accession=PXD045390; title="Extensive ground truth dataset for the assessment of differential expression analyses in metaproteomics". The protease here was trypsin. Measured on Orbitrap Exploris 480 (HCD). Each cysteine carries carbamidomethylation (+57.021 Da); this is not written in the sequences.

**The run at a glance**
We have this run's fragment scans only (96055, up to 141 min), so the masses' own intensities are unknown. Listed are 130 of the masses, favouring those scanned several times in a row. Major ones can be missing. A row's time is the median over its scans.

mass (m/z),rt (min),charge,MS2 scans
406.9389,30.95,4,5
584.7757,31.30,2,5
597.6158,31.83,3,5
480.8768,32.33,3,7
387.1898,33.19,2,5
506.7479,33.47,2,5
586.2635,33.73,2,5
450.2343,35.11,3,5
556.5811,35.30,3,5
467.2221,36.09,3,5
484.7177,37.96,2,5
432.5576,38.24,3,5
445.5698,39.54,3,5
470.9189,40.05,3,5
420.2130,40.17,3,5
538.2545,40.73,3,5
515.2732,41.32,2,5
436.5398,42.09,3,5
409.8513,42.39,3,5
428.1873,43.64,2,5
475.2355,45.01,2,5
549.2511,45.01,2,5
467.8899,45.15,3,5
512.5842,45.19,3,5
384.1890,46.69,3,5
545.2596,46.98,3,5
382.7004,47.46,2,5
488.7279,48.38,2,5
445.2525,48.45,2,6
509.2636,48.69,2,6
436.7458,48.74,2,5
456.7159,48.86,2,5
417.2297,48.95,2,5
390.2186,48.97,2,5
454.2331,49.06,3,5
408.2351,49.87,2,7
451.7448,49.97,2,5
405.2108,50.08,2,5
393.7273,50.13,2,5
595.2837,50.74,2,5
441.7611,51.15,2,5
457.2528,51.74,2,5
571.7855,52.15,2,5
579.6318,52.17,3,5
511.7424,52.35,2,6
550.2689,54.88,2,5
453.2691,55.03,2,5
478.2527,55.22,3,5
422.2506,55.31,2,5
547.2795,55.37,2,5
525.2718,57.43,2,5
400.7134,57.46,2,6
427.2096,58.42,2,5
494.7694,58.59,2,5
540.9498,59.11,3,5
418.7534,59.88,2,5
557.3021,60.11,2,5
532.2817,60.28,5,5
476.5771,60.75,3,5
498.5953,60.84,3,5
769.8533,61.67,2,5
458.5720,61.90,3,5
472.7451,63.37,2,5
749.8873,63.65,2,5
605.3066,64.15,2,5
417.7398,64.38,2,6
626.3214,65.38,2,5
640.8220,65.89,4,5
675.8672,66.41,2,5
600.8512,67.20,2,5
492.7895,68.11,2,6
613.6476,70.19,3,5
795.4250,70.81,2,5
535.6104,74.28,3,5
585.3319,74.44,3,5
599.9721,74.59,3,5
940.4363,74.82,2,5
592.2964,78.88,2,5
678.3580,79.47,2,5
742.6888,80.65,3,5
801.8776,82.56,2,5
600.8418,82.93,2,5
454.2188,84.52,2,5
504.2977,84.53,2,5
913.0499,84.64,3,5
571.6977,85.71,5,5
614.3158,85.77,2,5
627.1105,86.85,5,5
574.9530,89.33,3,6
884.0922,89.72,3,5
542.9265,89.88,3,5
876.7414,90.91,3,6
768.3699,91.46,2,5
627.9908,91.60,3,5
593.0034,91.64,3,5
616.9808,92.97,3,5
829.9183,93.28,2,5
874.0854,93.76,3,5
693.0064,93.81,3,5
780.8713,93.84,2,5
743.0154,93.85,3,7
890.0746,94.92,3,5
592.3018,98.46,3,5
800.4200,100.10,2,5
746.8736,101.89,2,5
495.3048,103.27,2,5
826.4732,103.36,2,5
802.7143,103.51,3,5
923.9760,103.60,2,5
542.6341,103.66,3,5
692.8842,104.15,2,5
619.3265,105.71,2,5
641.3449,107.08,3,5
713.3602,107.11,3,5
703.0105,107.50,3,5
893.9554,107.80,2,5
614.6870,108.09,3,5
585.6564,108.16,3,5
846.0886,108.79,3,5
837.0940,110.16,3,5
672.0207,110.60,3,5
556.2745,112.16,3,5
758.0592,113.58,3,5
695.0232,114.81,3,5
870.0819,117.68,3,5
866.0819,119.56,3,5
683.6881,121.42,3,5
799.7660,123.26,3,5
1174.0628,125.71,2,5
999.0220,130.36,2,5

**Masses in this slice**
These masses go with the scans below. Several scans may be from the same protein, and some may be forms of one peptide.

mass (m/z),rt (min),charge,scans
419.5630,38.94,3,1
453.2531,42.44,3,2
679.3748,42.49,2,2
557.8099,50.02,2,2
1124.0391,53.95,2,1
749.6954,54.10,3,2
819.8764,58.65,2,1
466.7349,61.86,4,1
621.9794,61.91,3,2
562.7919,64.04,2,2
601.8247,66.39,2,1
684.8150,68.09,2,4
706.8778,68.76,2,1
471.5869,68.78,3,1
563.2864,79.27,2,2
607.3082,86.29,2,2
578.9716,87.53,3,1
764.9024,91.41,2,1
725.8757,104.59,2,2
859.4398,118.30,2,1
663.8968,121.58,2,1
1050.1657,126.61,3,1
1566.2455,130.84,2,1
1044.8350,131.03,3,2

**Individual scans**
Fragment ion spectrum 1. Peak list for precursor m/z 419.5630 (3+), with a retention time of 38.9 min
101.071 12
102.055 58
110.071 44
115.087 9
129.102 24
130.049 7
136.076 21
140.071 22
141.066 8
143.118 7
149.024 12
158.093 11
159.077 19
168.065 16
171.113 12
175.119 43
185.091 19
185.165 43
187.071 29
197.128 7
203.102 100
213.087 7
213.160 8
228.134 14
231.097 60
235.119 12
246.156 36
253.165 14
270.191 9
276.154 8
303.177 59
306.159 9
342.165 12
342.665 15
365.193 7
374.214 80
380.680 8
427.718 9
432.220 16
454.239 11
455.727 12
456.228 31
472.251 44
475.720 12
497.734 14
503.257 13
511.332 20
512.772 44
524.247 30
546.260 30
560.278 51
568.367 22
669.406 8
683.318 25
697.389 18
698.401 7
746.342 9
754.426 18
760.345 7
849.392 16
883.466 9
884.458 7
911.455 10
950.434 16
Best match: IRLQGEGEAGAR
Assignment confidence: 0.99
Annotated peaks: 374.214 y4 | 303.177 y3 | 102.055 E immonium | 560.278 y6 | 175.119 y1 | 246.156 y2 | 511.332 b4 | 754.426 b7 | 253.165 b2-NH3 | 503.257 y5 | 101.071 Q immonium | 158.093 y1-NH3 | 883.466 b8 | 270.191 b2 | 746.342 y8

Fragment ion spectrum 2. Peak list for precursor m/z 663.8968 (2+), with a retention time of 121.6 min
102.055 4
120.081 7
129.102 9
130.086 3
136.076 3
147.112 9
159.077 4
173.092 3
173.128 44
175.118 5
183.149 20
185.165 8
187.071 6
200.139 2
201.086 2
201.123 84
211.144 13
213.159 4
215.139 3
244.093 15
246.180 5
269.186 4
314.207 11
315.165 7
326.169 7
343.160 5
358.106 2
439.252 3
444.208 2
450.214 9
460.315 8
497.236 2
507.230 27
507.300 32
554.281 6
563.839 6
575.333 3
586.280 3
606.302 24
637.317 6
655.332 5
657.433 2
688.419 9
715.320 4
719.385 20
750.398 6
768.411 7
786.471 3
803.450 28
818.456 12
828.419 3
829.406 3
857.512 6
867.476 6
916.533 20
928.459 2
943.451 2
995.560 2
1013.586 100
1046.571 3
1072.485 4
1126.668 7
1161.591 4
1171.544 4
Best match: SLLPLDLDTIVK
Assignment confidence: 0.99
Annotated peaks: 1013.586 y9 | 201.123 b2 | 173.128 a2 | 507.300 y9(2+) | 803.450 y7 | 183.149 LP-CO internal | 916.533 y8 | 211.144 LP internal | 314.207 b3 | 688.419 y6 | 129.102 y1-H2O | 147.112 y1 | 185.165 IV-CO internal | 460.315 y4 | 1126.668 y10 | 326.169 PLD internal | 563.839 y10(2+) | 554.281 PLDLD internal | 867.476 b8 | 655.332 PLDLDT internal | 246.180 y2 | 213.159 IV internal | 215.139 TI internal | 575.333 y5 | 439.252 LPLD internal | 130.086 y1-NH3
Probable second peptide in the scan: DAGVTAAEIDEVVLVGGMSR (3+, m/z 663.67): 175.118 y1 | 187.071 b2 | 244.093 b3 | 343.160 b4 | 444.208 b5 | 450.214 y4 | 507.230 y5 | 586.280 b7 | 606.302 y6 | 715.320 b8 | 719.385 y7 | 818.456 y8 | 1046.571 y10 | 1161.591 y11 | 1171.544 b12

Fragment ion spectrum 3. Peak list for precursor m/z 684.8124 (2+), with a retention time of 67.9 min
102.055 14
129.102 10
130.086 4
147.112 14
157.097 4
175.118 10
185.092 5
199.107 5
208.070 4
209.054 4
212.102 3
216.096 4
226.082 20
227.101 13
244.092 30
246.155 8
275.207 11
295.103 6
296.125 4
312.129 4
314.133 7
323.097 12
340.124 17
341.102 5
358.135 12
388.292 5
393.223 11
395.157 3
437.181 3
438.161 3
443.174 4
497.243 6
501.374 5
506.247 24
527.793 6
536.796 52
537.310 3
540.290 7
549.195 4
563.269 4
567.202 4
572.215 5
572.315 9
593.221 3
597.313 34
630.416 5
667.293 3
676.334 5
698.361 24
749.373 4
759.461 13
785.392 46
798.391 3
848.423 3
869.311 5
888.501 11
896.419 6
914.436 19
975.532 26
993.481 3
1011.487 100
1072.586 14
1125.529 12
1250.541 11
Best match: ENNPESTGFFAR
Assignment confidence: 0.99
Annotated peaks: 1011.487 y9 | 785.392 y7 | 597.313 y5 | 244.092 b2 | 698.361 y6 | 506.247 y9(2+) | 226.082 b2-H2O | 914.436 y8 | 340.124 b3-H2O | 102.055 a1 | 227.101 PE internal | 1125.529 y10 | 358.135 b3 | 393.223 y3 | 175.118 y1 | 246.155 y2 | 540.290 y4 | 314.133 PES internal | 497.243 y9-H2O(2+) | 896.419 y8-H2O | 199.107 PE-CO internal | 296.125 PES-H2O internal | 567.202 b5-NH3 | 563.269 y10(2+) | 216.096 a2 | 437.181 b4-H2O | 993.481 y9-H2O | 438.161 b4-NH3 | 212.102 NP internal

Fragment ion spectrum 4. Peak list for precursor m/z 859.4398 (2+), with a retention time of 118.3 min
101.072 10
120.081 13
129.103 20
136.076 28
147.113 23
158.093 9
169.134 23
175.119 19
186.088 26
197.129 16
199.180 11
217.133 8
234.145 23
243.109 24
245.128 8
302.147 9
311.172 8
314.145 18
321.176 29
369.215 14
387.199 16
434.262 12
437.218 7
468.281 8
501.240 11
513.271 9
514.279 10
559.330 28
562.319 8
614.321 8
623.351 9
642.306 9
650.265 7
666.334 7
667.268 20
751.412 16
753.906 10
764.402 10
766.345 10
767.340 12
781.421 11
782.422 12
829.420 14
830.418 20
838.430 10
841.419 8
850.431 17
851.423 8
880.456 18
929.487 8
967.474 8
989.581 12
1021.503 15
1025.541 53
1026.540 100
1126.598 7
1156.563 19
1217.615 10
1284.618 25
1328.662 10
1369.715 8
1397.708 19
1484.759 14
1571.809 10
Best match: [Gln->pyro-Glu]-QRELLQEFEQLSSK
Assignment confidence: 0.99
Annotated peaks: 321.176 y3 | 1284.618 b10 | 147.113 y1 | 234.145 y2 | 129.103 y1-H2O | 1156.563 b9 | 1397.708 b11 | 880.456 b7 | 850.431 precursor-H2O(2+) | 751.412 b6 | 120.081 F immonium | 434.262 y4 | 838.430 y7 | 101.072 Q immonium | 623.351 b5 | 967.474 y8 | 562.319 y5 | 1369.715 a11

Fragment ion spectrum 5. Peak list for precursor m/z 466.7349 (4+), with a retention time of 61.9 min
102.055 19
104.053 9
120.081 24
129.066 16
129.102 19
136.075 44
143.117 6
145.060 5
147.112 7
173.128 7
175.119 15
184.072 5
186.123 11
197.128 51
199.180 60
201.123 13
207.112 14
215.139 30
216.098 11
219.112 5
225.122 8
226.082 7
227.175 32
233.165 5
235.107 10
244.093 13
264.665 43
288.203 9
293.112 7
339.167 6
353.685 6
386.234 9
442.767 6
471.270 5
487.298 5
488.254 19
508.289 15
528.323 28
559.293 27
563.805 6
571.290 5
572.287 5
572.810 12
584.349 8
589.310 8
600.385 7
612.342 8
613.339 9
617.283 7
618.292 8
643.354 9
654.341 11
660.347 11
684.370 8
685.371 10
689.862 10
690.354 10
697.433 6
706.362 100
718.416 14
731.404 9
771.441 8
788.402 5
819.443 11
Best match: EINEAYEMLKDPQKR
Assignment confidence: 0.99
Annotated peaks: 136.075 Y immonium | 264.665 y4(2+) | 215.139 a2 | 528.323 y4 | 488.254 MLKD internal | 102.055 a1 | 175.119 y1 | 508.289 y8(2+) | 572.810 y9(2+) | 654.341 y10(2+) | 689.862 y11(2+) | 643.354 y5 | 386.234 y6(2+) | 104.053 M immonium | 771.441 y6 | 225.122 b2-H2O | 563.805 y9-H2O(2+) | 442.767 y7(2+) | 339.167 b3-H2O

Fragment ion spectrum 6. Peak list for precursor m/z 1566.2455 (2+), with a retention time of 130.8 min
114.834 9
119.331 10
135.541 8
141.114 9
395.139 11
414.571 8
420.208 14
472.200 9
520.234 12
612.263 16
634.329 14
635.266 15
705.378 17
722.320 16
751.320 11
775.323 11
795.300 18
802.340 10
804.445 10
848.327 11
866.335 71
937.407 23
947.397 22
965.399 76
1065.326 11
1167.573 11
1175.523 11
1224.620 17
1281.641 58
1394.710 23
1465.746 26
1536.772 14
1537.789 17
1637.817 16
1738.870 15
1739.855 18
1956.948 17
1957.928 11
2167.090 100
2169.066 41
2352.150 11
Best match: DGADLYCAVPISMTTAALGGTFDVATLDGTK
Assignment confidence: 0.99
Annotated peaks: 2167.090 y22 | 965.399 b9 | 866.335 b8 | 1281.641 y13 | 1465.746 y15 | 937.407 a9 | 1394.710 y14 | 947.397 b9-H2O | 795.300 b7 | 705.378 y7 | 1956.948 y20 | 1224.620 y12 | 1637.817 y17 | 635.266 b6 | 1738.870 y18 | 420.208 y4 | 1536.772 y16 | 634.329 y6 | 1175.523 b11 | 1167.573 y11 | 848.327 b8-H2O | 395.139 YCA internal | 804.445 y8 | 472.200 b5

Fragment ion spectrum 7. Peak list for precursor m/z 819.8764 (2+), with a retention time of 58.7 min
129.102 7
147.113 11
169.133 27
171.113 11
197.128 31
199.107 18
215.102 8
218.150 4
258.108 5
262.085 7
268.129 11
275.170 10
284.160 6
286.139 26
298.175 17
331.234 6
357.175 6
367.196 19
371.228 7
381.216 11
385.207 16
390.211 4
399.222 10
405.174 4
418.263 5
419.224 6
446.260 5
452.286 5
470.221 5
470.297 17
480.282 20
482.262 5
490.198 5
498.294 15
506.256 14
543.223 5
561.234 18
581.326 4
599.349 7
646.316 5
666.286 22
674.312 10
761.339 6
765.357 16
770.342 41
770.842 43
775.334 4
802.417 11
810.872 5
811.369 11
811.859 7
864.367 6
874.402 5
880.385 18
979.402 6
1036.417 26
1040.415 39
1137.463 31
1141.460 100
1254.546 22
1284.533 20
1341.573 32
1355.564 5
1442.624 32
Best match: VPTSITCDVCSGSGAK
Assignment confidence: 0.99
Annotated peaks: 1141.460 y11 | 770.842 y15(2+) isotope | 770.342 y15(2+) | 1040.415 y10 | 1442.624 y14 | 1341.573 y13 | 197.128 b2 | 169.133 a2 | 286.139 PTS internal | 1254.546 y12 | 666.286 y7 | 480.282 b5-H2O | 367.196 b4-H2O | 199.107 PT internal | 880.385 y9 | 298.175 b3 | 470.297 a5 | 385.207 b4 | 765.357 y8 | 498.294 b5 | 506.256 y6 | 268.129 PTS-H2O internal | 811.369 precursor-NH3(2+) | 147.113 y1 | 171.113 PT-CO internal | 399.222 PTSI internal | 275.170 y3 | 215.102 DV internal | 262.085 TC internal | 129.102 y1-H2O | 419.224 y5 | 761.339 y15-H2O(2+) | 874.402 b8 | 490.198 ITCD internal | 810.872 precursor-H2O(2+) | 581.326 b6-H2O | 218.150 y2

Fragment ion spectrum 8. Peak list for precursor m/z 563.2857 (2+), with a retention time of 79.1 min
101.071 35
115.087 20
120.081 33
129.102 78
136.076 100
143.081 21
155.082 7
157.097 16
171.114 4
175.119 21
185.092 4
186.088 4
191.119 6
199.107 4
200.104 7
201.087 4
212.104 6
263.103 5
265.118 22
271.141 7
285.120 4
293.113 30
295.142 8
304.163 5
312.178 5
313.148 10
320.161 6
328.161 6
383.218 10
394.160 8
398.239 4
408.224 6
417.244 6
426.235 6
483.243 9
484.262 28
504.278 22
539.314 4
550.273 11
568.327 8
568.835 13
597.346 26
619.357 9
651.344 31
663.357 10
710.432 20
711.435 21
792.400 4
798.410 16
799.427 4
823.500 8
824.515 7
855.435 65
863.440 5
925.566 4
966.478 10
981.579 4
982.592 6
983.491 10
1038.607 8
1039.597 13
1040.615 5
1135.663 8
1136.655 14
Best match: AAQGFFSIER
Assignment confidence: 0.99
Annotated peaks: 855.435 y7 | 101.071 Q immonium | 120.081 F immonium | 651.344 y5 | 504.278 y4 | 143.081 b2 | 175.119 y1 | 115.087 a2 | 798.410 y6 | 983.491 y8 | 966.478 y8-NH3 | 483.243 y8-H2O(2+) | 271.141 b3 | 328.161 b4 | 417.244 y3 | 304.163 y2
Probable second peptide in the scan: GVYETPGGTILLTAHR (3+, m/z 562.30): 157.097 b2 | 312.178 y2 | 320.161 b3 | 383.218 y3 | 484.262 y4 | 597.346 y5 | 710.432 y6 | 981.579 y9 | 1038.607 y10 | 1135.663 y11

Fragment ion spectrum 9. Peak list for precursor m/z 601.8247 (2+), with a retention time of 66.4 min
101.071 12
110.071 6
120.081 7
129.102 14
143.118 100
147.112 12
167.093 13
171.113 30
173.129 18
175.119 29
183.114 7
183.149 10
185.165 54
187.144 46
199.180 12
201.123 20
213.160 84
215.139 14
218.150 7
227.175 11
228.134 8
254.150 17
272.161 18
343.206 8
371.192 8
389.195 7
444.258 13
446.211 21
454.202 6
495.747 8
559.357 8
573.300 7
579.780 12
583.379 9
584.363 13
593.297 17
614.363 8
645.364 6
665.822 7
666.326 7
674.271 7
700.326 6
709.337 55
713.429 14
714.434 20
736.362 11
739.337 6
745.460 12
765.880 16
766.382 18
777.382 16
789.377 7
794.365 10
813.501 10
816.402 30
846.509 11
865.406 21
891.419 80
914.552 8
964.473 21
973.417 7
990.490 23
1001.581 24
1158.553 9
Best match: VIVPSNPYDAK
Assignment confidence: 0.99
Annotated peaks: 213.160 b2 | 891.419 y8 | 185.165 a2 | 990.490 y9 | 446.211 y8(2+) | 201.123 y2-NH3 | 593.297 y5 | 129.102 y1-H2O | 147.112 y1 | 794.365 y7 | 495.747 y9(2+) | 218.150 y2

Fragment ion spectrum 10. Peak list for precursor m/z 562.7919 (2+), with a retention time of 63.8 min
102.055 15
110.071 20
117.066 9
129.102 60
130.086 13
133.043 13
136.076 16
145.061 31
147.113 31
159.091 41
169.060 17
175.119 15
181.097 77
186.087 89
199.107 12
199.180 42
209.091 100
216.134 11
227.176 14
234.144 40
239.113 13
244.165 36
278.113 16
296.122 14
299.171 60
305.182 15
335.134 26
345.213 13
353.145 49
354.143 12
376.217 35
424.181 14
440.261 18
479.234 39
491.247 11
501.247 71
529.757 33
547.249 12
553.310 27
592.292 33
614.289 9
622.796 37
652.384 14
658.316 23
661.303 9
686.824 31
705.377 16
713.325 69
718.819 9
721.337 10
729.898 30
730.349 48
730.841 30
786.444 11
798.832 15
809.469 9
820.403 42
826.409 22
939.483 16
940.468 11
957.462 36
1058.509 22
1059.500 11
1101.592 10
Best match: GQIIPDPCPK
Assignment confidence: 0.99
Annotated peaks: 186.087 b2 | 501.247 y4 | 713.325 y6 | 299.171 b3 | 129.102 y1-H2O | 244.165 y2 | 147.113 y1 | 826.409 y7 | 169.060 b2-NH3 | 130.086 y1-NH3 | 133.043 C(cam) immonium
Probable second peptide in the scan: EPSGAWTHDITDAASK (3+, m/z 562.60): 234.144 y2 | 305.182 y3 | 376.217 y4 | 491.247 y5 | 592.292 y6 | 705.377 y7 | 820.403 y8 | 957.462 y9 | 1058.509 y10

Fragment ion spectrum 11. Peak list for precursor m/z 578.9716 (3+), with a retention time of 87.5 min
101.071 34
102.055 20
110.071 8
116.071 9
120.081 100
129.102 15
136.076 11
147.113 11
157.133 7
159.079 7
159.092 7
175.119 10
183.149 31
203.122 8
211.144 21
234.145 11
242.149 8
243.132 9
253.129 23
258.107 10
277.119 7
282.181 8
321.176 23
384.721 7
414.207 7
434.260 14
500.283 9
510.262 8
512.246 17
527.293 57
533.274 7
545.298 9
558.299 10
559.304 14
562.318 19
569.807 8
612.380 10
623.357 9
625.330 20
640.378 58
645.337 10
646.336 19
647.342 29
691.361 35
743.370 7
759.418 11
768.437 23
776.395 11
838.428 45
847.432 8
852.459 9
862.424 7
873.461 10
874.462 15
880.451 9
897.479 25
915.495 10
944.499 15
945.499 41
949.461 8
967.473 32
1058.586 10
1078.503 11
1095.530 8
Compared with scan 4, the neutral mass is about 17.03 Da heavier. Recurring here: that scan's y1, y2, y3, y4, y5, y7 and y8. Moved by the same mass: that scan's b5 to 640.378, b6 to 768.437, b7 to 897.479.
Best match: QRELLQEFEQLSSK
Assignment confidence: 0.99
Annotated peaks: 120.081 F immonium | 640.378 b5 | 527.293 b4 | 838.428 y7 | 691.361 y6 | 101.071 a1 | 967.473 y8 | 897.479 b7 | 768.437 b6 | 321.176 y3 | 102.055 E immonium | 562.318 y5 | 129.102 y1-H2O | 434.260 y4 | 1078.503 y9-NH3 | 147.113 y1 | 234.145 y2 | 258.107 QE internal | 612.380 a5 | 243.132 EL internal | 623.357 b5-NH3 | 880.451 b7-NH3 | 510.262 b4-NH3 | 1095.530 y9 | 242.149 LQ internal | 949.461 y8-H2O | 414.207 b3 | 384.721 b6(2+) | 277.119 EF internal

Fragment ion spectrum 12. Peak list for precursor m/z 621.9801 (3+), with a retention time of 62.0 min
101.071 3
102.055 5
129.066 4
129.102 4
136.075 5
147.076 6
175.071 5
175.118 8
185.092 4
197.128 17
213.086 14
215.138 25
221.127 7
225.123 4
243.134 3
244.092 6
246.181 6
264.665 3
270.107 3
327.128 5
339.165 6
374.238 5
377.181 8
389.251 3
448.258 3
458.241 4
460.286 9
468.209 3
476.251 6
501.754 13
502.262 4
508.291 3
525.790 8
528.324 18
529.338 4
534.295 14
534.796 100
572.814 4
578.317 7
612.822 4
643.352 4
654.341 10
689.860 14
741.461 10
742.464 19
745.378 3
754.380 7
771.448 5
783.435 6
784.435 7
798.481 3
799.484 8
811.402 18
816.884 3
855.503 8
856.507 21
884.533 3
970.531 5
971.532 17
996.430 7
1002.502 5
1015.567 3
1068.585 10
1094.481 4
Same neutral mass as scan 5, at another charge and at about the same time. Recurring here: scan 5's y4, y4(2+), y5, y6, y8(2+), y9(2+), y10(2+) and y11(2+).
Best match: EINEAYEMLKDPQKR
Assignment confidence: 0.99
Annotated peaks: 215.138 a2 | 811.402 y13(2+) | 528.324 y4 | 689.860 y11(2+) | 654.341 y10(2+) | 175.118 y1 | 754.380 y12(2+) | 339.165 b3-H2O | 102.055 a1 | 771.448 y6 | 136.075 Y immonium | 225.123 b2-H2O | 643.352 y5 | 572.814 y9(2+) | 243.134 b2 | 745.378 y12-H2O(2+) | 264.665 y4(2+) | 1015.567 y8 | 468.209 b4-H2O | 508.291 y8(2+) | 884.533 y7 | 101.071 Q immonium
Probable second peptide in the scan: SSPDGGPAIATIR (2+, m/z 621.33): 175.071 b2 | 389.251 y3 | 460.286 y4 | 741.461 y7 | 798.481 y8 | 855.503 y9 | 970.531 y10

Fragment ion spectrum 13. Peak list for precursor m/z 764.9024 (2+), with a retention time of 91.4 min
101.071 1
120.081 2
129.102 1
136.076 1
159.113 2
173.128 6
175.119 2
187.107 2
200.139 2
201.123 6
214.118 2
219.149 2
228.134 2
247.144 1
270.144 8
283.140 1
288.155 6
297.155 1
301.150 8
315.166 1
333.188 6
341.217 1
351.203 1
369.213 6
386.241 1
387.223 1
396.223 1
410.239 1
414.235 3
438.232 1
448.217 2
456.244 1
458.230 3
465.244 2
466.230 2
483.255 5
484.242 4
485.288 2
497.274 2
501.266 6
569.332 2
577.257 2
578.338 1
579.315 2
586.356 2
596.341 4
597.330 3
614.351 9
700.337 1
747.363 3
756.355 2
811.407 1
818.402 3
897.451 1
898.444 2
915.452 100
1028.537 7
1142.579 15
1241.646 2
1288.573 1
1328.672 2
Best match: SLSVNIPAGIEDGTR
Assignment confidence: 0.99
Annotated peaks: 915.452 y9 | 1142.579 y11 | 614.351 b6 | 301.150 SVN internal | 270.144 b3-H2O | 1028.537 y10 | 369.213 b4-H2O | 501.266 b5 | 201.123 b2 | 333.188 y3 | 288.155 b3 | 173.128 a2 | 483.255 b5-H2O | 484.242 b5-NH3 | 596.341 b6-H2O | 747.363 y7 | 818.402 y8 | 414.235 LSVN internal | 458.230 y9(2+) | 1328.672 y13 | 448.217 y4 | 214.118 VN internal | 228.134 NI internal | 577.257 y5 | 200.139 NI-CO internal | 1241.646 y12 | 175.119 y1 | 187.107 SV internal | 586.356 a6 | 159.113 SV-CO internal | 396.223 NIPA internal | 387.223 b4 | 283.140 SVN-H2O internal

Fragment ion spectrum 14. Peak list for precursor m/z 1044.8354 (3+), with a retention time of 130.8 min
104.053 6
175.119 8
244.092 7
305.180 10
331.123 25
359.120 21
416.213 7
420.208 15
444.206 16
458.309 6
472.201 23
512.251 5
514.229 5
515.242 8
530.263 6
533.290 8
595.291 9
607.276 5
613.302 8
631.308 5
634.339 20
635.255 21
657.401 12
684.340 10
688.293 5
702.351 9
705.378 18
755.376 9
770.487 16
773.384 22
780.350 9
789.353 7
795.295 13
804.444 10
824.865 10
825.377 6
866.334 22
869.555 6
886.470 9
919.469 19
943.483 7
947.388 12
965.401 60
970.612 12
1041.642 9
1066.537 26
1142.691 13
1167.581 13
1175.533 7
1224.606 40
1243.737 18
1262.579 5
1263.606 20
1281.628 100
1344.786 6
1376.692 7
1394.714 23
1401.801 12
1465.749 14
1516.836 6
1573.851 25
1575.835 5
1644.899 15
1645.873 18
Best match: DGADLYCAVPISMTTAALGGTFDVATLDGTK selected as M+1
Assignment confidence: 0.99
Annotated peaks: 1281.628 y13 | 965.401 b9 | 1224.606 y12 | 1066.537 y10 | 331.123 a4 | 1394.714 y14 | 472.201 b5 | 866.334 b8 | 359.120 b4 | 634.339 y6 | 1263.606 y13-H2O | 919.469 y9 | 705.378 y7 | 444.206 a5 | 420.208 y4 | 1465.749 y15 | 795.295 b7 | 1167.581 y11 | 947.388 b9-H2O | 305.180 y3 | 804.444 y8 | 533.290 y5 | 1376.692 y14-H2O | 1175.533 b11 | 244.092 b3 | 104.053 M immonium | 530.263 PISMT internal | 631.308 PISMTT internal | 1262.579 b12

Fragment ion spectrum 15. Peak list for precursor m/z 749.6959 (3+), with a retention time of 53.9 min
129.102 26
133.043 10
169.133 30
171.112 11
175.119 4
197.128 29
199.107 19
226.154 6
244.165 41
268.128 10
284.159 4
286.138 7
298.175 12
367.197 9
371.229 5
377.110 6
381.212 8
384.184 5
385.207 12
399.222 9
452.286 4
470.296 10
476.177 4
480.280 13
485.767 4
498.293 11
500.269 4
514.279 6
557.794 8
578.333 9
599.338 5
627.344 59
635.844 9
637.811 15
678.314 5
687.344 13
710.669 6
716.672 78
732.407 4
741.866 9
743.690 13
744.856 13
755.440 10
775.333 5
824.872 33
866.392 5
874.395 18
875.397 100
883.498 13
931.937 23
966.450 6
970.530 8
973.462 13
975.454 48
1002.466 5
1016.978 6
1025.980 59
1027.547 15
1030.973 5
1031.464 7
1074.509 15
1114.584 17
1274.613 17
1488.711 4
Against scan 7, this peptide measures about 608.33 Da heavier. Recurring here: scan 7's b2, b3, b4, b5 and b8. Shifted by that mass: scan 7's y1 to 755.440 (y7 here), y3 to 883.498 (y9 here), y5 to 1027.547 (y11 here), y6 to 1114.584 (y12 here), y7 to 1274.613 (y13 here).
Best match: VPTSITCDVCSGSGAKPGTQPK
Assignment confidence: 0.99
Annotated peaks: 875.397 y17(2+) | 716.672 y21(3+) | 1025.980 y20(2+) | 627.344 y6 | 975.454 y19(2+) | 244.165 y2 | 824.872 y16(2+) | 169.133 a2 | 197.128 b2 | 129.102 y1-H2O | 931.937 y18(2+) | 199.107 PT internal | 874.395 b8 | 1114.584 y12 | 1274.613 y13 | 637.811 y13(2+) | 1027.547 y11 | 1074.509 y21(2+) | 687.344 y14(2+) | 480.280 b5-H2O | 883.498 y9 | 743.690 precursor-H2O(3+) | 744.856 y15(2+) | 973.462 b9 | 298.175 b3 | 385.207 b4 | 498.293 b5 | 171.112 PT-CO internal | 133.043 C(cam) immonium | 268.128 PTS-H2O internal | 470.296 a5 | 755.440 y7 | 367.197 b4-H2O | 399.222 PTSI internal | 557.794 y12(2+) | 970.530 y10 | 286.138 PTS internal | 377.110 TCD internal | 226.154 y2-H2O | 1016.978 y20-H2O(2+) | 514.279 y11(2+) | 966.450 y19-H2O(2+) | 384.184 PGTQ internal | 599.338 b6 | 866.392 y17-H2O(2+) | 1002.466 b20(2+) | 476.177 TCDV internal | 500.269 PTSIT internal | 485.767 y10(2+) | 1488.711 y15

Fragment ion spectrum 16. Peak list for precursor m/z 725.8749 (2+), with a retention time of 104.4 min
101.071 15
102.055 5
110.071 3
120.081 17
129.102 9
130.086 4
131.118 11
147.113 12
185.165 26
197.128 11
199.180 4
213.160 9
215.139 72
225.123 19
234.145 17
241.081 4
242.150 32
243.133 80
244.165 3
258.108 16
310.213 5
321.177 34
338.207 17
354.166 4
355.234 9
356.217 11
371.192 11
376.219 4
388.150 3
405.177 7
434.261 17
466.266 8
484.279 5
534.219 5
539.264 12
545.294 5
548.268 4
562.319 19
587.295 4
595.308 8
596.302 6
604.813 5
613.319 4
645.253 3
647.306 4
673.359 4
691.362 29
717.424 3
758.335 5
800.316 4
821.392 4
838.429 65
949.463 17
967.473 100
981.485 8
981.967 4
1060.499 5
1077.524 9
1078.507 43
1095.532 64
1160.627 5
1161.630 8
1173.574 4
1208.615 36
Relative to scan 11, the neutral mass is about 284.16 Da lighter. Recurring here: that scan's y2, y3, y4, y5, y6, y7, y8 and y9. Moved by the same mass: that scan's b4 to 243.133 (b2 here), b5 to 356.217 (b3 here), b6 to 484.279 (b4 here), b7 to 613.319 (b5 here).
Best match: ELLQEFEQLSSK
Assignment confidence: 0.99
Annotated peaks: 967.473 y8 | 243.133 b2 | 215.139 a2 | 838.429 y7 | 1095.532 y9 | 1078.507 y9-NH3 | 1208.615 y10 | 321.177 y3 | 242.150 LQ internal | 691.362 y6 | 225.123 b2-H2O | 562.319 y5 | 338.207 b3-H2O | 434.261 y4 | 949.463 y8-H2O | 234.145 y2 | 120.081 F immonium | 258.108 QE internal | 101.071 Q immonium | 539.264 y9-H2O(2+) | 147.113 y1 | 371.192 LQE internal | 356.217 b3 | 355.234 LLQ internal | 1077.524 y9-H2O | 129.102 y1-H2O | 466.266 b4-H2O | 595.308 b5-H2O | 405.177 QEF internal | 534.219 QEFE internal | 604.813 y10(2+) | 484.279 b4 | 545.294 y5-NH3 | 102.055 a1 | 130.086 y1-NH3 | 548.268 y9(2+) | 613.319 b5

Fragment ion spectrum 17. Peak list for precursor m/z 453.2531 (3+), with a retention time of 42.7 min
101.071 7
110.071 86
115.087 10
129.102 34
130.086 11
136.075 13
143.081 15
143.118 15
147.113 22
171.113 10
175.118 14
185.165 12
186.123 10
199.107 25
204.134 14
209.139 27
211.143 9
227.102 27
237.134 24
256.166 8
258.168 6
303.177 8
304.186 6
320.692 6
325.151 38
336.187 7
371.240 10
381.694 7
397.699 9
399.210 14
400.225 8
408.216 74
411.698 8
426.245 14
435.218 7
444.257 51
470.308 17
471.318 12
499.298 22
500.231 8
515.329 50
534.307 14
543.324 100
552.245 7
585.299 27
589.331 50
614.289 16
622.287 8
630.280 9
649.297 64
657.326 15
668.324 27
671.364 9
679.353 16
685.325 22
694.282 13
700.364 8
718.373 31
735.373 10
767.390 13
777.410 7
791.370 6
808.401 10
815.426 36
Best match: SRVTVPEGTQVGK
Assignment confidence: 0.99
Annotated peaks: 543.324 b5 | 408.216 y8(2+) | 444.257 b4 | 515.329 a5 | 589.331 y6 | 815.426 y8 | 129.102 y1-H2O | 718.373 y7 | 147.113 y1 | 426.245 b4-H2O | 204.134 y2 | 399.210 y8-H2O(2+) | 130.086 y1-NH3 | 186.123 y2-H2O | 700.364 y7-H2O | 101.071 Q immonium | 320.692 b6(2+)
Probable second peptide in the scan: RLDDNAHVM[Oxidation]LR (3+, m/z 452.57): 175.118 y1 | 534.307 y4 | 614.289 b5 | 671.364 y5 | 685.325 b6

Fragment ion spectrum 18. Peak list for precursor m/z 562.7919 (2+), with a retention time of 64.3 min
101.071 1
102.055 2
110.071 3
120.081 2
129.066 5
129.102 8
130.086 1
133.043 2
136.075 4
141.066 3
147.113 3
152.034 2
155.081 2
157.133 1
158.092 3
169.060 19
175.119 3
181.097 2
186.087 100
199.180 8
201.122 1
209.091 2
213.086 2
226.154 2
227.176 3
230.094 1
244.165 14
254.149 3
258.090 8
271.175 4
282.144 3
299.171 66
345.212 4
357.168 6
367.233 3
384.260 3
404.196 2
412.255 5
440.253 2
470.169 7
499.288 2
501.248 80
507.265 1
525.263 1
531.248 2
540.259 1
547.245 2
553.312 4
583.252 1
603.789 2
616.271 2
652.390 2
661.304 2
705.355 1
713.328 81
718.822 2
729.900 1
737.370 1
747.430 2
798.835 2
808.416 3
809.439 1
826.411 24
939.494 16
Same precursor as scan 10 and at about the same time. The peaks in common include scan 10's b2, b3, y1, y2, y4, y6 and y7.
Best match: GQIIPDPCPK
Assignment confidence: 0.99
Annotated peaks: 186.087 b2 | 713.328 y6 | 501.248 y4 | 299.171 b3 | 826.411 y7 | 169.060 b2-NH3 | 939.494 y8 | 244.165 y2 | 199.180 II-CO internal | 258.090 PC internal | 129.102 y1-H2O | 470.169 PDPC internal | 357.168 y6(2+) | 412.255 b4 | 271.175 a3 | 147.113 y1 | 384.260 a4 | 158.092 a2 | 227.176 II internal | 282.144 b3-NH3 | 133.043 C(cam) immonium | 616.271 y5 | 404.196 y3 | 213.086 PD internal | 226.154 y2-H2O | 130.086 y1-NH3 | 101.071 Q immonium | 230.094 PC-CO internal

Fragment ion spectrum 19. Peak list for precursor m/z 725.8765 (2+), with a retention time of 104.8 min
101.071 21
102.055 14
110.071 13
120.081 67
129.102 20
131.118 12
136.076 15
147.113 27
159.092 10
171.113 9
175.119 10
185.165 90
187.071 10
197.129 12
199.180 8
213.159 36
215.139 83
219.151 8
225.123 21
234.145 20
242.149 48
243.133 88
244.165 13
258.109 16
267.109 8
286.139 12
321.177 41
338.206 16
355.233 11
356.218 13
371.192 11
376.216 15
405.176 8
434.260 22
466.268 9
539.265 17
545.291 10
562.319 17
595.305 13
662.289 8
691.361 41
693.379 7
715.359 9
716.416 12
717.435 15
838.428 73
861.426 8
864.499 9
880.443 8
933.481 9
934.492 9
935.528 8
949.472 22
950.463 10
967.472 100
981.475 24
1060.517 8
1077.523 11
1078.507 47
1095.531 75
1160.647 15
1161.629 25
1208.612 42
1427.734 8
The same precursor as scan 16 and at about the same time. The peaks in common include scan 16's y3, y4, y5, y6, y7, y8, y9 and y10.
Best match: ELLQEFEQLSSK
Assignment confidence: 0.99
Annotated peaks: 967.472 y8 | 243.133 b2 | 215.139 a2 | 1095.531 y9 | 838.428 y7 | 120.081 F immonium | 242.149 LQ internal | 1078.507 y9-NH3 | 1208.612 y10 | 321.177 y3 | 691.361 y6 | 147.113 y1 | 434.260 y4 | 101.071 Q immonium | 225.123 b2-H2O | 234.145 y2 | 129.102 y1-H2O | 539.265 y9-H2O(2+) | 562.319 y5 | 338.206 b3-H2O | 258.109 QE internal | 102.055 a1 | 595.305 b5-H2O | 356.218 b3 | 1077.523 y9-H2O | 371.192 LQE internal | 355.233 LLQ internal | 545.291 y5-NH3 | 466.268 b4-H2O | 405.176 QEF internal

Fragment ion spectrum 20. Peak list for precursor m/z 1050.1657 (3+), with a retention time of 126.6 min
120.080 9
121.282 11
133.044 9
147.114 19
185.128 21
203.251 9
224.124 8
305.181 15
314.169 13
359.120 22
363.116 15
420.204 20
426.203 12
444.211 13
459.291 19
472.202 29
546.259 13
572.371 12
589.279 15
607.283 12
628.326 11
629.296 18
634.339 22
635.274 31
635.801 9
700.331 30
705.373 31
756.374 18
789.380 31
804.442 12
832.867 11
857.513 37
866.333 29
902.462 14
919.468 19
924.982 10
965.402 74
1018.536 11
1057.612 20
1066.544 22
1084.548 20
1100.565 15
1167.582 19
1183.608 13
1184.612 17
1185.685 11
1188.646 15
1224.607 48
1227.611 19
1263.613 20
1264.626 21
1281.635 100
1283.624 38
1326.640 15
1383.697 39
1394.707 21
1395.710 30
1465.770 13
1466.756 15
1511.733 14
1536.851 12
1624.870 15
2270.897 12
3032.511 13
Best match: DGADLYCAVPISM[Oxidation]TTAALGGTFDVATLDGTK selected as M+1
Assignment confidence: 0.99
Annotated peaks: 1281.635 y13 | 965.402 b9 | 1224.607 y12 | 635.274 b6 | 705.373 y7 | 1395.710 y14 isotope | 472.202 b5 | 866.333 b8 | 1066.544 y10 | 359.120 b4 | 634.339 y6 | 185.128 AL internal | 1264.626 y13-NH3 | 1394.707 y14 | 1263.613 y13-H2O | 420.204 y4 | 1167.582 y11 | 919.468 y9 | 147.114 y1 | 305.181 y3 | 902.462 y9-NH3 | 1465.770 y15 | 546.259 PISM[Oxidation]T internal | 3032.511 y30 | 444.211 a5 | 804.442 y8 | 120.080 F immonium | 133.044 C(cam) immonium

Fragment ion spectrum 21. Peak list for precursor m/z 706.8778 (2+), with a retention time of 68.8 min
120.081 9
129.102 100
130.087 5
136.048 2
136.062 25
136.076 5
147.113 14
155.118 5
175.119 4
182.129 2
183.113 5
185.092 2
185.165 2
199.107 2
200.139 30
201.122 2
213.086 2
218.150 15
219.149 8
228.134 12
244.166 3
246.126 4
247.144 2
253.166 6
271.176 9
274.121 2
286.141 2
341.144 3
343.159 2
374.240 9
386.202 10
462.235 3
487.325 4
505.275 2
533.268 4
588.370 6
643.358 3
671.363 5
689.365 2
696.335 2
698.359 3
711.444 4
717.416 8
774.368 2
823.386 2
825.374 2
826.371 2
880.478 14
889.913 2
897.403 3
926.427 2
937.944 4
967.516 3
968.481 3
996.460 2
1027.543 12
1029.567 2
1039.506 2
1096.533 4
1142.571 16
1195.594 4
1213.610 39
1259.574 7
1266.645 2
Best match: AKADFYETLGVAK
Assignment confidence: 0.99
Annotated peaks: 129.102 y1-H2O | 1213.610 y11 | 200.139 b2 | 1142.571 y10 | 218.150 y2 | 147.113 y1 | 880.478 y8 | 228.134 GVA internal | 1027.543 y9 | 386.202 b4 | 120.081 F immonium | 271.176 b3 | 374.240 y4 | 717.416 y7 | 253.166 b3-H2O | 588.370 y6 | 136.076 Y immonium | 130.087 y1-NH3 | 671.363 y12(2+) | 183.113 b2-NH3 | 1195.594 b11 | 1096.533 b10 | 487.325 y5 | 533.268 b5 | 698.359 precursor-NH3(2+) | 462.235 KADF internal | 926.427 b8 | 696.335 b6 | 1266.645 b12 | 201.122 y2-NH3 | 825.374 b7 | 1039.506 b9 | 182.129 b2-H2O | 505.275 y9-H2O(2+)

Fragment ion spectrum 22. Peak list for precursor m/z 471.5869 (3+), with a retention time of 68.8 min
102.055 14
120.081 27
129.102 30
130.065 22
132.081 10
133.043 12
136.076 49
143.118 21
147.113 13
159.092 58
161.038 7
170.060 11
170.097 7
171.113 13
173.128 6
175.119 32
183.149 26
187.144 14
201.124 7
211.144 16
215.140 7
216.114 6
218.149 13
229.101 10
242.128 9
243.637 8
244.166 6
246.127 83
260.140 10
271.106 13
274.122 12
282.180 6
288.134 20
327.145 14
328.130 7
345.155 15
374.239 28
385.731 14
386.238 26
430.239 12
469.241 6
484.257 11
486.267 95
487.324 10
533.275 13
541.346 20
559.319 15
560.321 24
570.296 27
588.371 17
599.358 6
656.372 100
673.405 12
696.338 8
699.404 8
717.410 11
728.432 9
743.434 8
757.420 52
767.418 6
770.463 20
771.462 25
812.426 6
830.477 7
Same neutral mass as scan 21, in a different charge state and at about the same time. The peaks in common include that scan's b5, b6, y1, y2, y4, y5, y6 and y7.
Best match: AKADFYETLGVAK
Assignment confidence: 0.99
Annotated peaks: 136.076 Y immonium | 129.102 y1-H2O | 374.239 y4 | 120.081 F immonium | 588.371 y6 | 102.055 E immonium | 147.113 y1 | 218.149 y2 | 533.275 b5 | 717.410 y7 | 487.324 y5 | 696.338 b6 | 699.404 y7-H2O | 201.124 y2-NH3 | 244.166 y5(2+)
Probable second peptide in the scan: WTGIPVDR (2+, m/z 472.25): 175.119 y1 | 288.134 b2 | 345.155 b3 | 486.267 y4 | 656.372 y6 | 757.420 y7

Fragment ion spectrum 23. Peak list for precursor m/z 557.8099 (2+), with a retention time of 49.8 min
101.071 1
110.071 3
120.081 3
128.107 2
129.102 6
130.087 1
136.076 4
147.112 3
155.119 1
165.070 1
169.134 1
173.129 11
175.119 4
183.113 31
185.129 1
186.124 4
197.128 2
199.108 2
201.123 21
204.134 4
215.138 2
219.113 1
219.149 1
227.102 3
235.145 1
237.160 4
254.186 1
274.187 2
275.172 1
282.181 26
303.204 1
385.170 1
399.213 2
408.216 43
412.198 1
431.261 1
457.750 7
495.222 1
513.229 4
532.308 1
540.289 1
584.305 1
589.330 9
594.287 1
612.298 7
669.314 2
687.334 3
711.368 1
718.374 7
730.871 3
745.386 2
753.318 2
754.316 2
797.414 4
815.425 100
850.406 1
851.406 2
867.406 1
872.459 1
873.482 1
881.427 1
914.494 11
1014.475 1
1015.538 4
Compared with scan 17, this peptide measures about 243.13 Da lighter. The peaks in common include scan 17's y1, y2, y6, y7, y8 and y8(2+). Shifted by that mass: that scan's b4 to 201.123 (b2 here).
Best match: VTVPEGTQVGK
Assignment confidence: 0.99
Annotated peaks: 815.425 y8 | 408.216 y8(2+) | 183.113 b2-H2O | 282.181 b3-H2O | 201.123 b2 | 914.494 y9 | 173.129 a2 | 589.330 y6 | 718.374 y7 | 457.750 y9(2+) | 612.298 PEGTQV internal | 129.102 y1-H2O | 186.124 y2-H2O | 1015.538 y10 | 797.414 y8-H2O | 513.229 PEGTQ internal | 204.134 y2 | 147.112 y1 | 227.102 PE internal | 199.108 PE-CO internal | 399.213 y8-H2O(2+) | 197.128 VP internal | 101.071 Q immonium | 431.261 y4 | 130.087 y1-NH3 | 532.308 y5 | 303.204 y3 | 169.134 VP-CO internal | 385.170 PEGT internal

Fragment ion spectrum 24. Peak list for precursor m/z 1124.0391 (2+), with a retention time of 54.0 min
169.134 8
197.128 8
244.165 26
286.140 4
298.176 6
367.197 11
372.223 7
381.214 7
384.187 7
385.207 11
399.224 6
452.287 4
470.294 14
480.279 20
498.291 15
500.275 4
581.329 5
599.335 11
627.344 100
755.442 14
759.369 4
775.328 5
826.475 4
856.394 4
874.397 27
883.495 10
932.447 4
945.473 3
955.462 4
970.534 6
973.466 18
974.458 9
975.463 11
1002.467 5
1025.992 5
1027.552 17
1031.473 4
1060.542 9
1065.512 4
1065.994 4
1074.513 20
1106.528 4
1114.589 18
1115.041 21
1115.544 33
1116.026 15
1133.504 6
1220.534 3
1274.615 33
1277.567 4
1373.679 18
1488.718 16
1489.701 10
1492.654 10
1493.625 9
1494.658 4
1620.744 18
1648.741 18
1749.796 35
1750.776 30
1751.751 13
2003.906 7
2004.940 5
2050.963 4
Same neutral mass as scan 15, at another charge and at about the same time. Shared peaks include that scan's y10, y11, y12, y13, y15, y19(2+), y20(2+) and y21(2+).
Best match: VPTSITCDVCSGSGAKPGTQPK
Assignment confidence: 0.99
Annotated peaks: 627.344 y6 | 1749.796 y17 | 1274.615 y13 | 1115.544 precursor-NH3(2+) | 874.397 b8 | 244.165 y2 | 1115.041 precursor-H2O(2+) | 1074.513 y21(2+) | 480.279 b5-H2O | 973.466 b9 | 1620.744 b16 | 1373.679 y14 | 1648.741 y16 | 1114.589 y12 | 1027.552 y11 | 1488.718 y15 | 498.291 b5 | 755.442 y7 | 470.294 a5 | 599.335 b6 | 385.207 b4 | 975.463 y19(2+) | 367.197 b4-H2O | 1492.654 b15 | 883.495 y9 | 169.134 a2 | 197.128 b2 | 372.223 y3 | 2003.906 b20 | 384.187 PGTQ internal | 399.224 PTSI internal | 1133.504 b10 | 970.534 y10 | 298.176 b3 | 1025.992 y20(2+) | 581.329 b6-H2O | 1002.467 b20(2+) | 759.369 b7 | 2050.963 y20 | 1065.994 y21-NH3(2+) | 500.275 PTSIT internal | 1277.567 b12 | 1065.512 y21-H2O(2+) | 856.394 b8-H2O | 826.475 y8 | 955.462 b9-H2O | 286.140 PTS internal | 945.473 a9 | 1220.534 b11

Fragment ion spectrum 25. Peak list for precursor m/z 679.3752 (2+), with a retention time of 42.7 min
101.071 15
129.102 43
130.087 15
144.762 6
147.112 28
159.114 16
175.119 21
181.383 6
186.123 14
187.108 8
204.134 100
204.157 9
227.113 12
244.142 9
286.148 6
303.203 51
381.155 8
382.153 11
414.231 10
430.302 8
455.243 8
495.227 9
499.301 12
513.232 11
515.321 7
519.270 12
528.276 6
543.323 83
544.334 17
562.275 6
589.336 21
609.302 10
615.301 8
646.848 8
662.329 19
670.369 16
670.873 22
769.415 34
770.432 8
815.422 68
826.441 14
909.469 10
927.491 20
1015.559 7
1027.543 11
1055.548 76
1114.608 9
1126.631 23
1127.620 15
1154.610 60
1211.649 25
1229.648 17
The same neutral mass as scan 17, in a different charge state and at about the same time. The peaks in common include that scan's b5, y1, y2, y6 and y8.
Best match: SRVTVPEGTQVGK
Assignment confidence: 0.99
Annotated peaks: 204.134 y2 | 543.323 b5 | 1055.548 b10 | 815.422 y8 | 1154.610 b11 | 303.203 y3 | 129.102 y1-H2O | 769.415 b7 | 147.112 y1 | 1211.649 b12 | 670.873 precursor-NH3(2+) | 589.336 y6 | 927.491 b9 | 670.369 precursor-H2O(2+) | 101.071 Q immonium | 130.087 y1-NH3 | 186.123 y2-H2O | 826.441 b8 | 519.270 b10-H2O(2+) | 227.113 b2-NH3 | 513.232 PEGTQ internal | 909.469 b9-H2O | 414.231 y4-NH3 | 1114.608 y11 | 244.142 b2 | 187.108 y2-NH3 | 455.243 b9-H2O(2+) | 1015.559 y10 | 528.276 b10(2+)

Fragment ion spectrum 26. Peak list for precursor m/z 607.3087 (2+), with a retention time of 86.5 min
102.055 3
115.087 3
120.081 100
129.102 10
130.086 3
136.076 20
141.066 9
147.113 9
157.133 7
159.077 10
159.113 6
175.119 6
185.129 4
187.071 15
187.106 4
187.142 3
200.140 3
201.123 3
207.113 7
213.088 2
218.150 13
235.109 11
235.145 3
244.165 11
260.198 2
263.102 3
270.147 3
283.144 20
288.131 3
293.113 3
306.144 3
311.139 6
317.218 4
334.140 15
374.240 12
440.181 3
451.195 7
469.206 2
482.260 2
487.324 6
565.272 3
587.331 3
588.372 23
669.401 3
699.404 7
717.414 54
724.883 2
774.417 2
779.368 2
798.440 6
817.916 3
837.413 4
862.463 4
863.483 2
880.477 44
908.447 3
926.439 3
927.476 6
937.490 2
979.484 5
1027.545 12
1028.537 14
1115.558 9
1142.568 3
Relative to scan 22, the neutral mass is about 199.14 Da lighter. Recurring here: scan 22's y1, y2, y4, y5, y5(2+), y6 and y7. Moved by the same mass: that scan's b5 to 334.140 (b3 here).
Best match: ADFYETLGVAK
Assignment confidence: 0.99
Annotated peaks: 120.081 F immonium | 717.414 y7 | 880.477 y8 | 588.372 y6 | 283.144 FY-CO internal | 136.076 Y immonium | 334.140 b3 | 187.071 b2 | 218.150 y2 | 374.240 y4 | 1027.545 y9 | 244.165 y5(2+) | 235.109 DF-CO internal | 129.102 y1-H2O | 159.077 a2 | 147.113 y1 | 699.404 y7-H2O | 311.139 FY internal | 487.324 y5 | 862.463 y8-H2O | 317.218 y3 | 130.086 y1-NH3 | 306.144 a3 | 293.113 YE internal | 1142.568 y10 | 200.140 y2-H2O | 263.102 DF internal | 201.123 y2-NH3 | 102.055 E immonium | 440.181 FYE internal
Probable second peptide in the scan: VSTEEYFVLK (2+, m/z 607.82): 187.106 b2 | 260.198 y2 | 669.401 y5 | 798.440 y6 | 927.476 y7 | 1115.558 y9

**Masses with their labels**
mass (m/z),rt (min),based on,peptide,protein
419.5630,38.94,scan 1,IRLQGEGEAGAR,dnaJ
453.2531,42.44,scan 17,SRVTVPEGTQVGK,dnaJ
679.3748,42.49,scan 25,SRVTVPEGTQVGK,dnaJ
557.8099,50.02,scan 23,VTVPEGTQVGK,dnaJ
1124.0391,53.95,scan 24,VPTSITCDVCSGSGAKPGTQPK,dnaJ
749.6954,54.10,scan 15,VPTSITCDVCSGSGAKPGTQPK,dnaJ
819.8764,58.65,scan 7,VPTSITCDVCSGSGAK,dnaJ
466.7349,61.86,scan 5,EINEAYEMLKDPQKR,dnaJ
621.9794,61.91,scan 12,EINEAYEMLKDPQKR,dnaJ
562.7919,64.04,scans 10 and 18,GQIIPDPCPK,dnaJ
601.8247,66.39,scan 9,VIVPSNPYDAK,3-methyl-2-oxobutanoate dehydrogenase (2-methylpropanoyl-transferring) (Q1M7K0)
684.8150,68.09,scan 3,ENNPESTGFFAR,dnaJ
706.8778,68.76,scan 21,AKADFYETLGVAK,dnaJ
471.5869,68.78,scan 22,AKADFYETLGVAK,dnaJ
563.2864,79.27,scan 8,AAQGFFSIER,dnaJ
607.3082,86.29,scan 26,ADFYETLGVAK,dnaJ
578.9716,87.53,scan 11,QRELLQEFEQLSSK,dnaJ
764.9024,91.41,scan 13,SLSVNIPAGIEDGTR,dnaJ
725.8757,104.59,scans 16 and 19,ELLQEFEQLSSK,dnaJ
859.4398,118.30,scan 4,[Gln->pyro-Glu]-QRELLQEFEQLSSK,dnaJ
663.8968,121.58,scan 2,SLLPLDLDTIVK,3-methyl-2-oxobutanoate dehydrogenase (2-methylpropanoyl-transferring) (Q1M7K0)
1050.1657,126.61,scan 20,DGADLYCAVPISM[Oxidation]TTAALGGTFDVATLDGTK selected as M+1,dnaJ
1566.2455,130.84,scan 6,DGADLYCAVPISMTTAALGGTFDVATLDGTK,dnaJ
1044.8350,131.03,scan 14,DGADLYCAVPISMTTAALGGTFDVATLDGTK selected as M+1,dnaJ

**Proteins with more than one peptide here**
- Scans 1, 3, 4, 5, 6, 7, 8, 10, 11, 12, 13, 14, 15, 16, 17, 18, 19, 20, 21, 22, 23, 24, 25 and 26: 15 peptides of Chaperone protein DnaJ (dnaJ, Q1MN12, Rhizobium johnstonii). These scans cover residues 2-14, 49-63, 143-164, 177-186, 195-204, 216-242, 264-307 and 343-368 of its 375 residues.
- Scans 2 and 9: 2 peptides of 3-methyl-2-oxobutanoate dehydrogenase (2-methylpropanoyl-transferring) (pRL100304, Q1M7K0, Rhizobium johnstonii). These scans cover residues 145-155 and 251-262 of its 337 residues.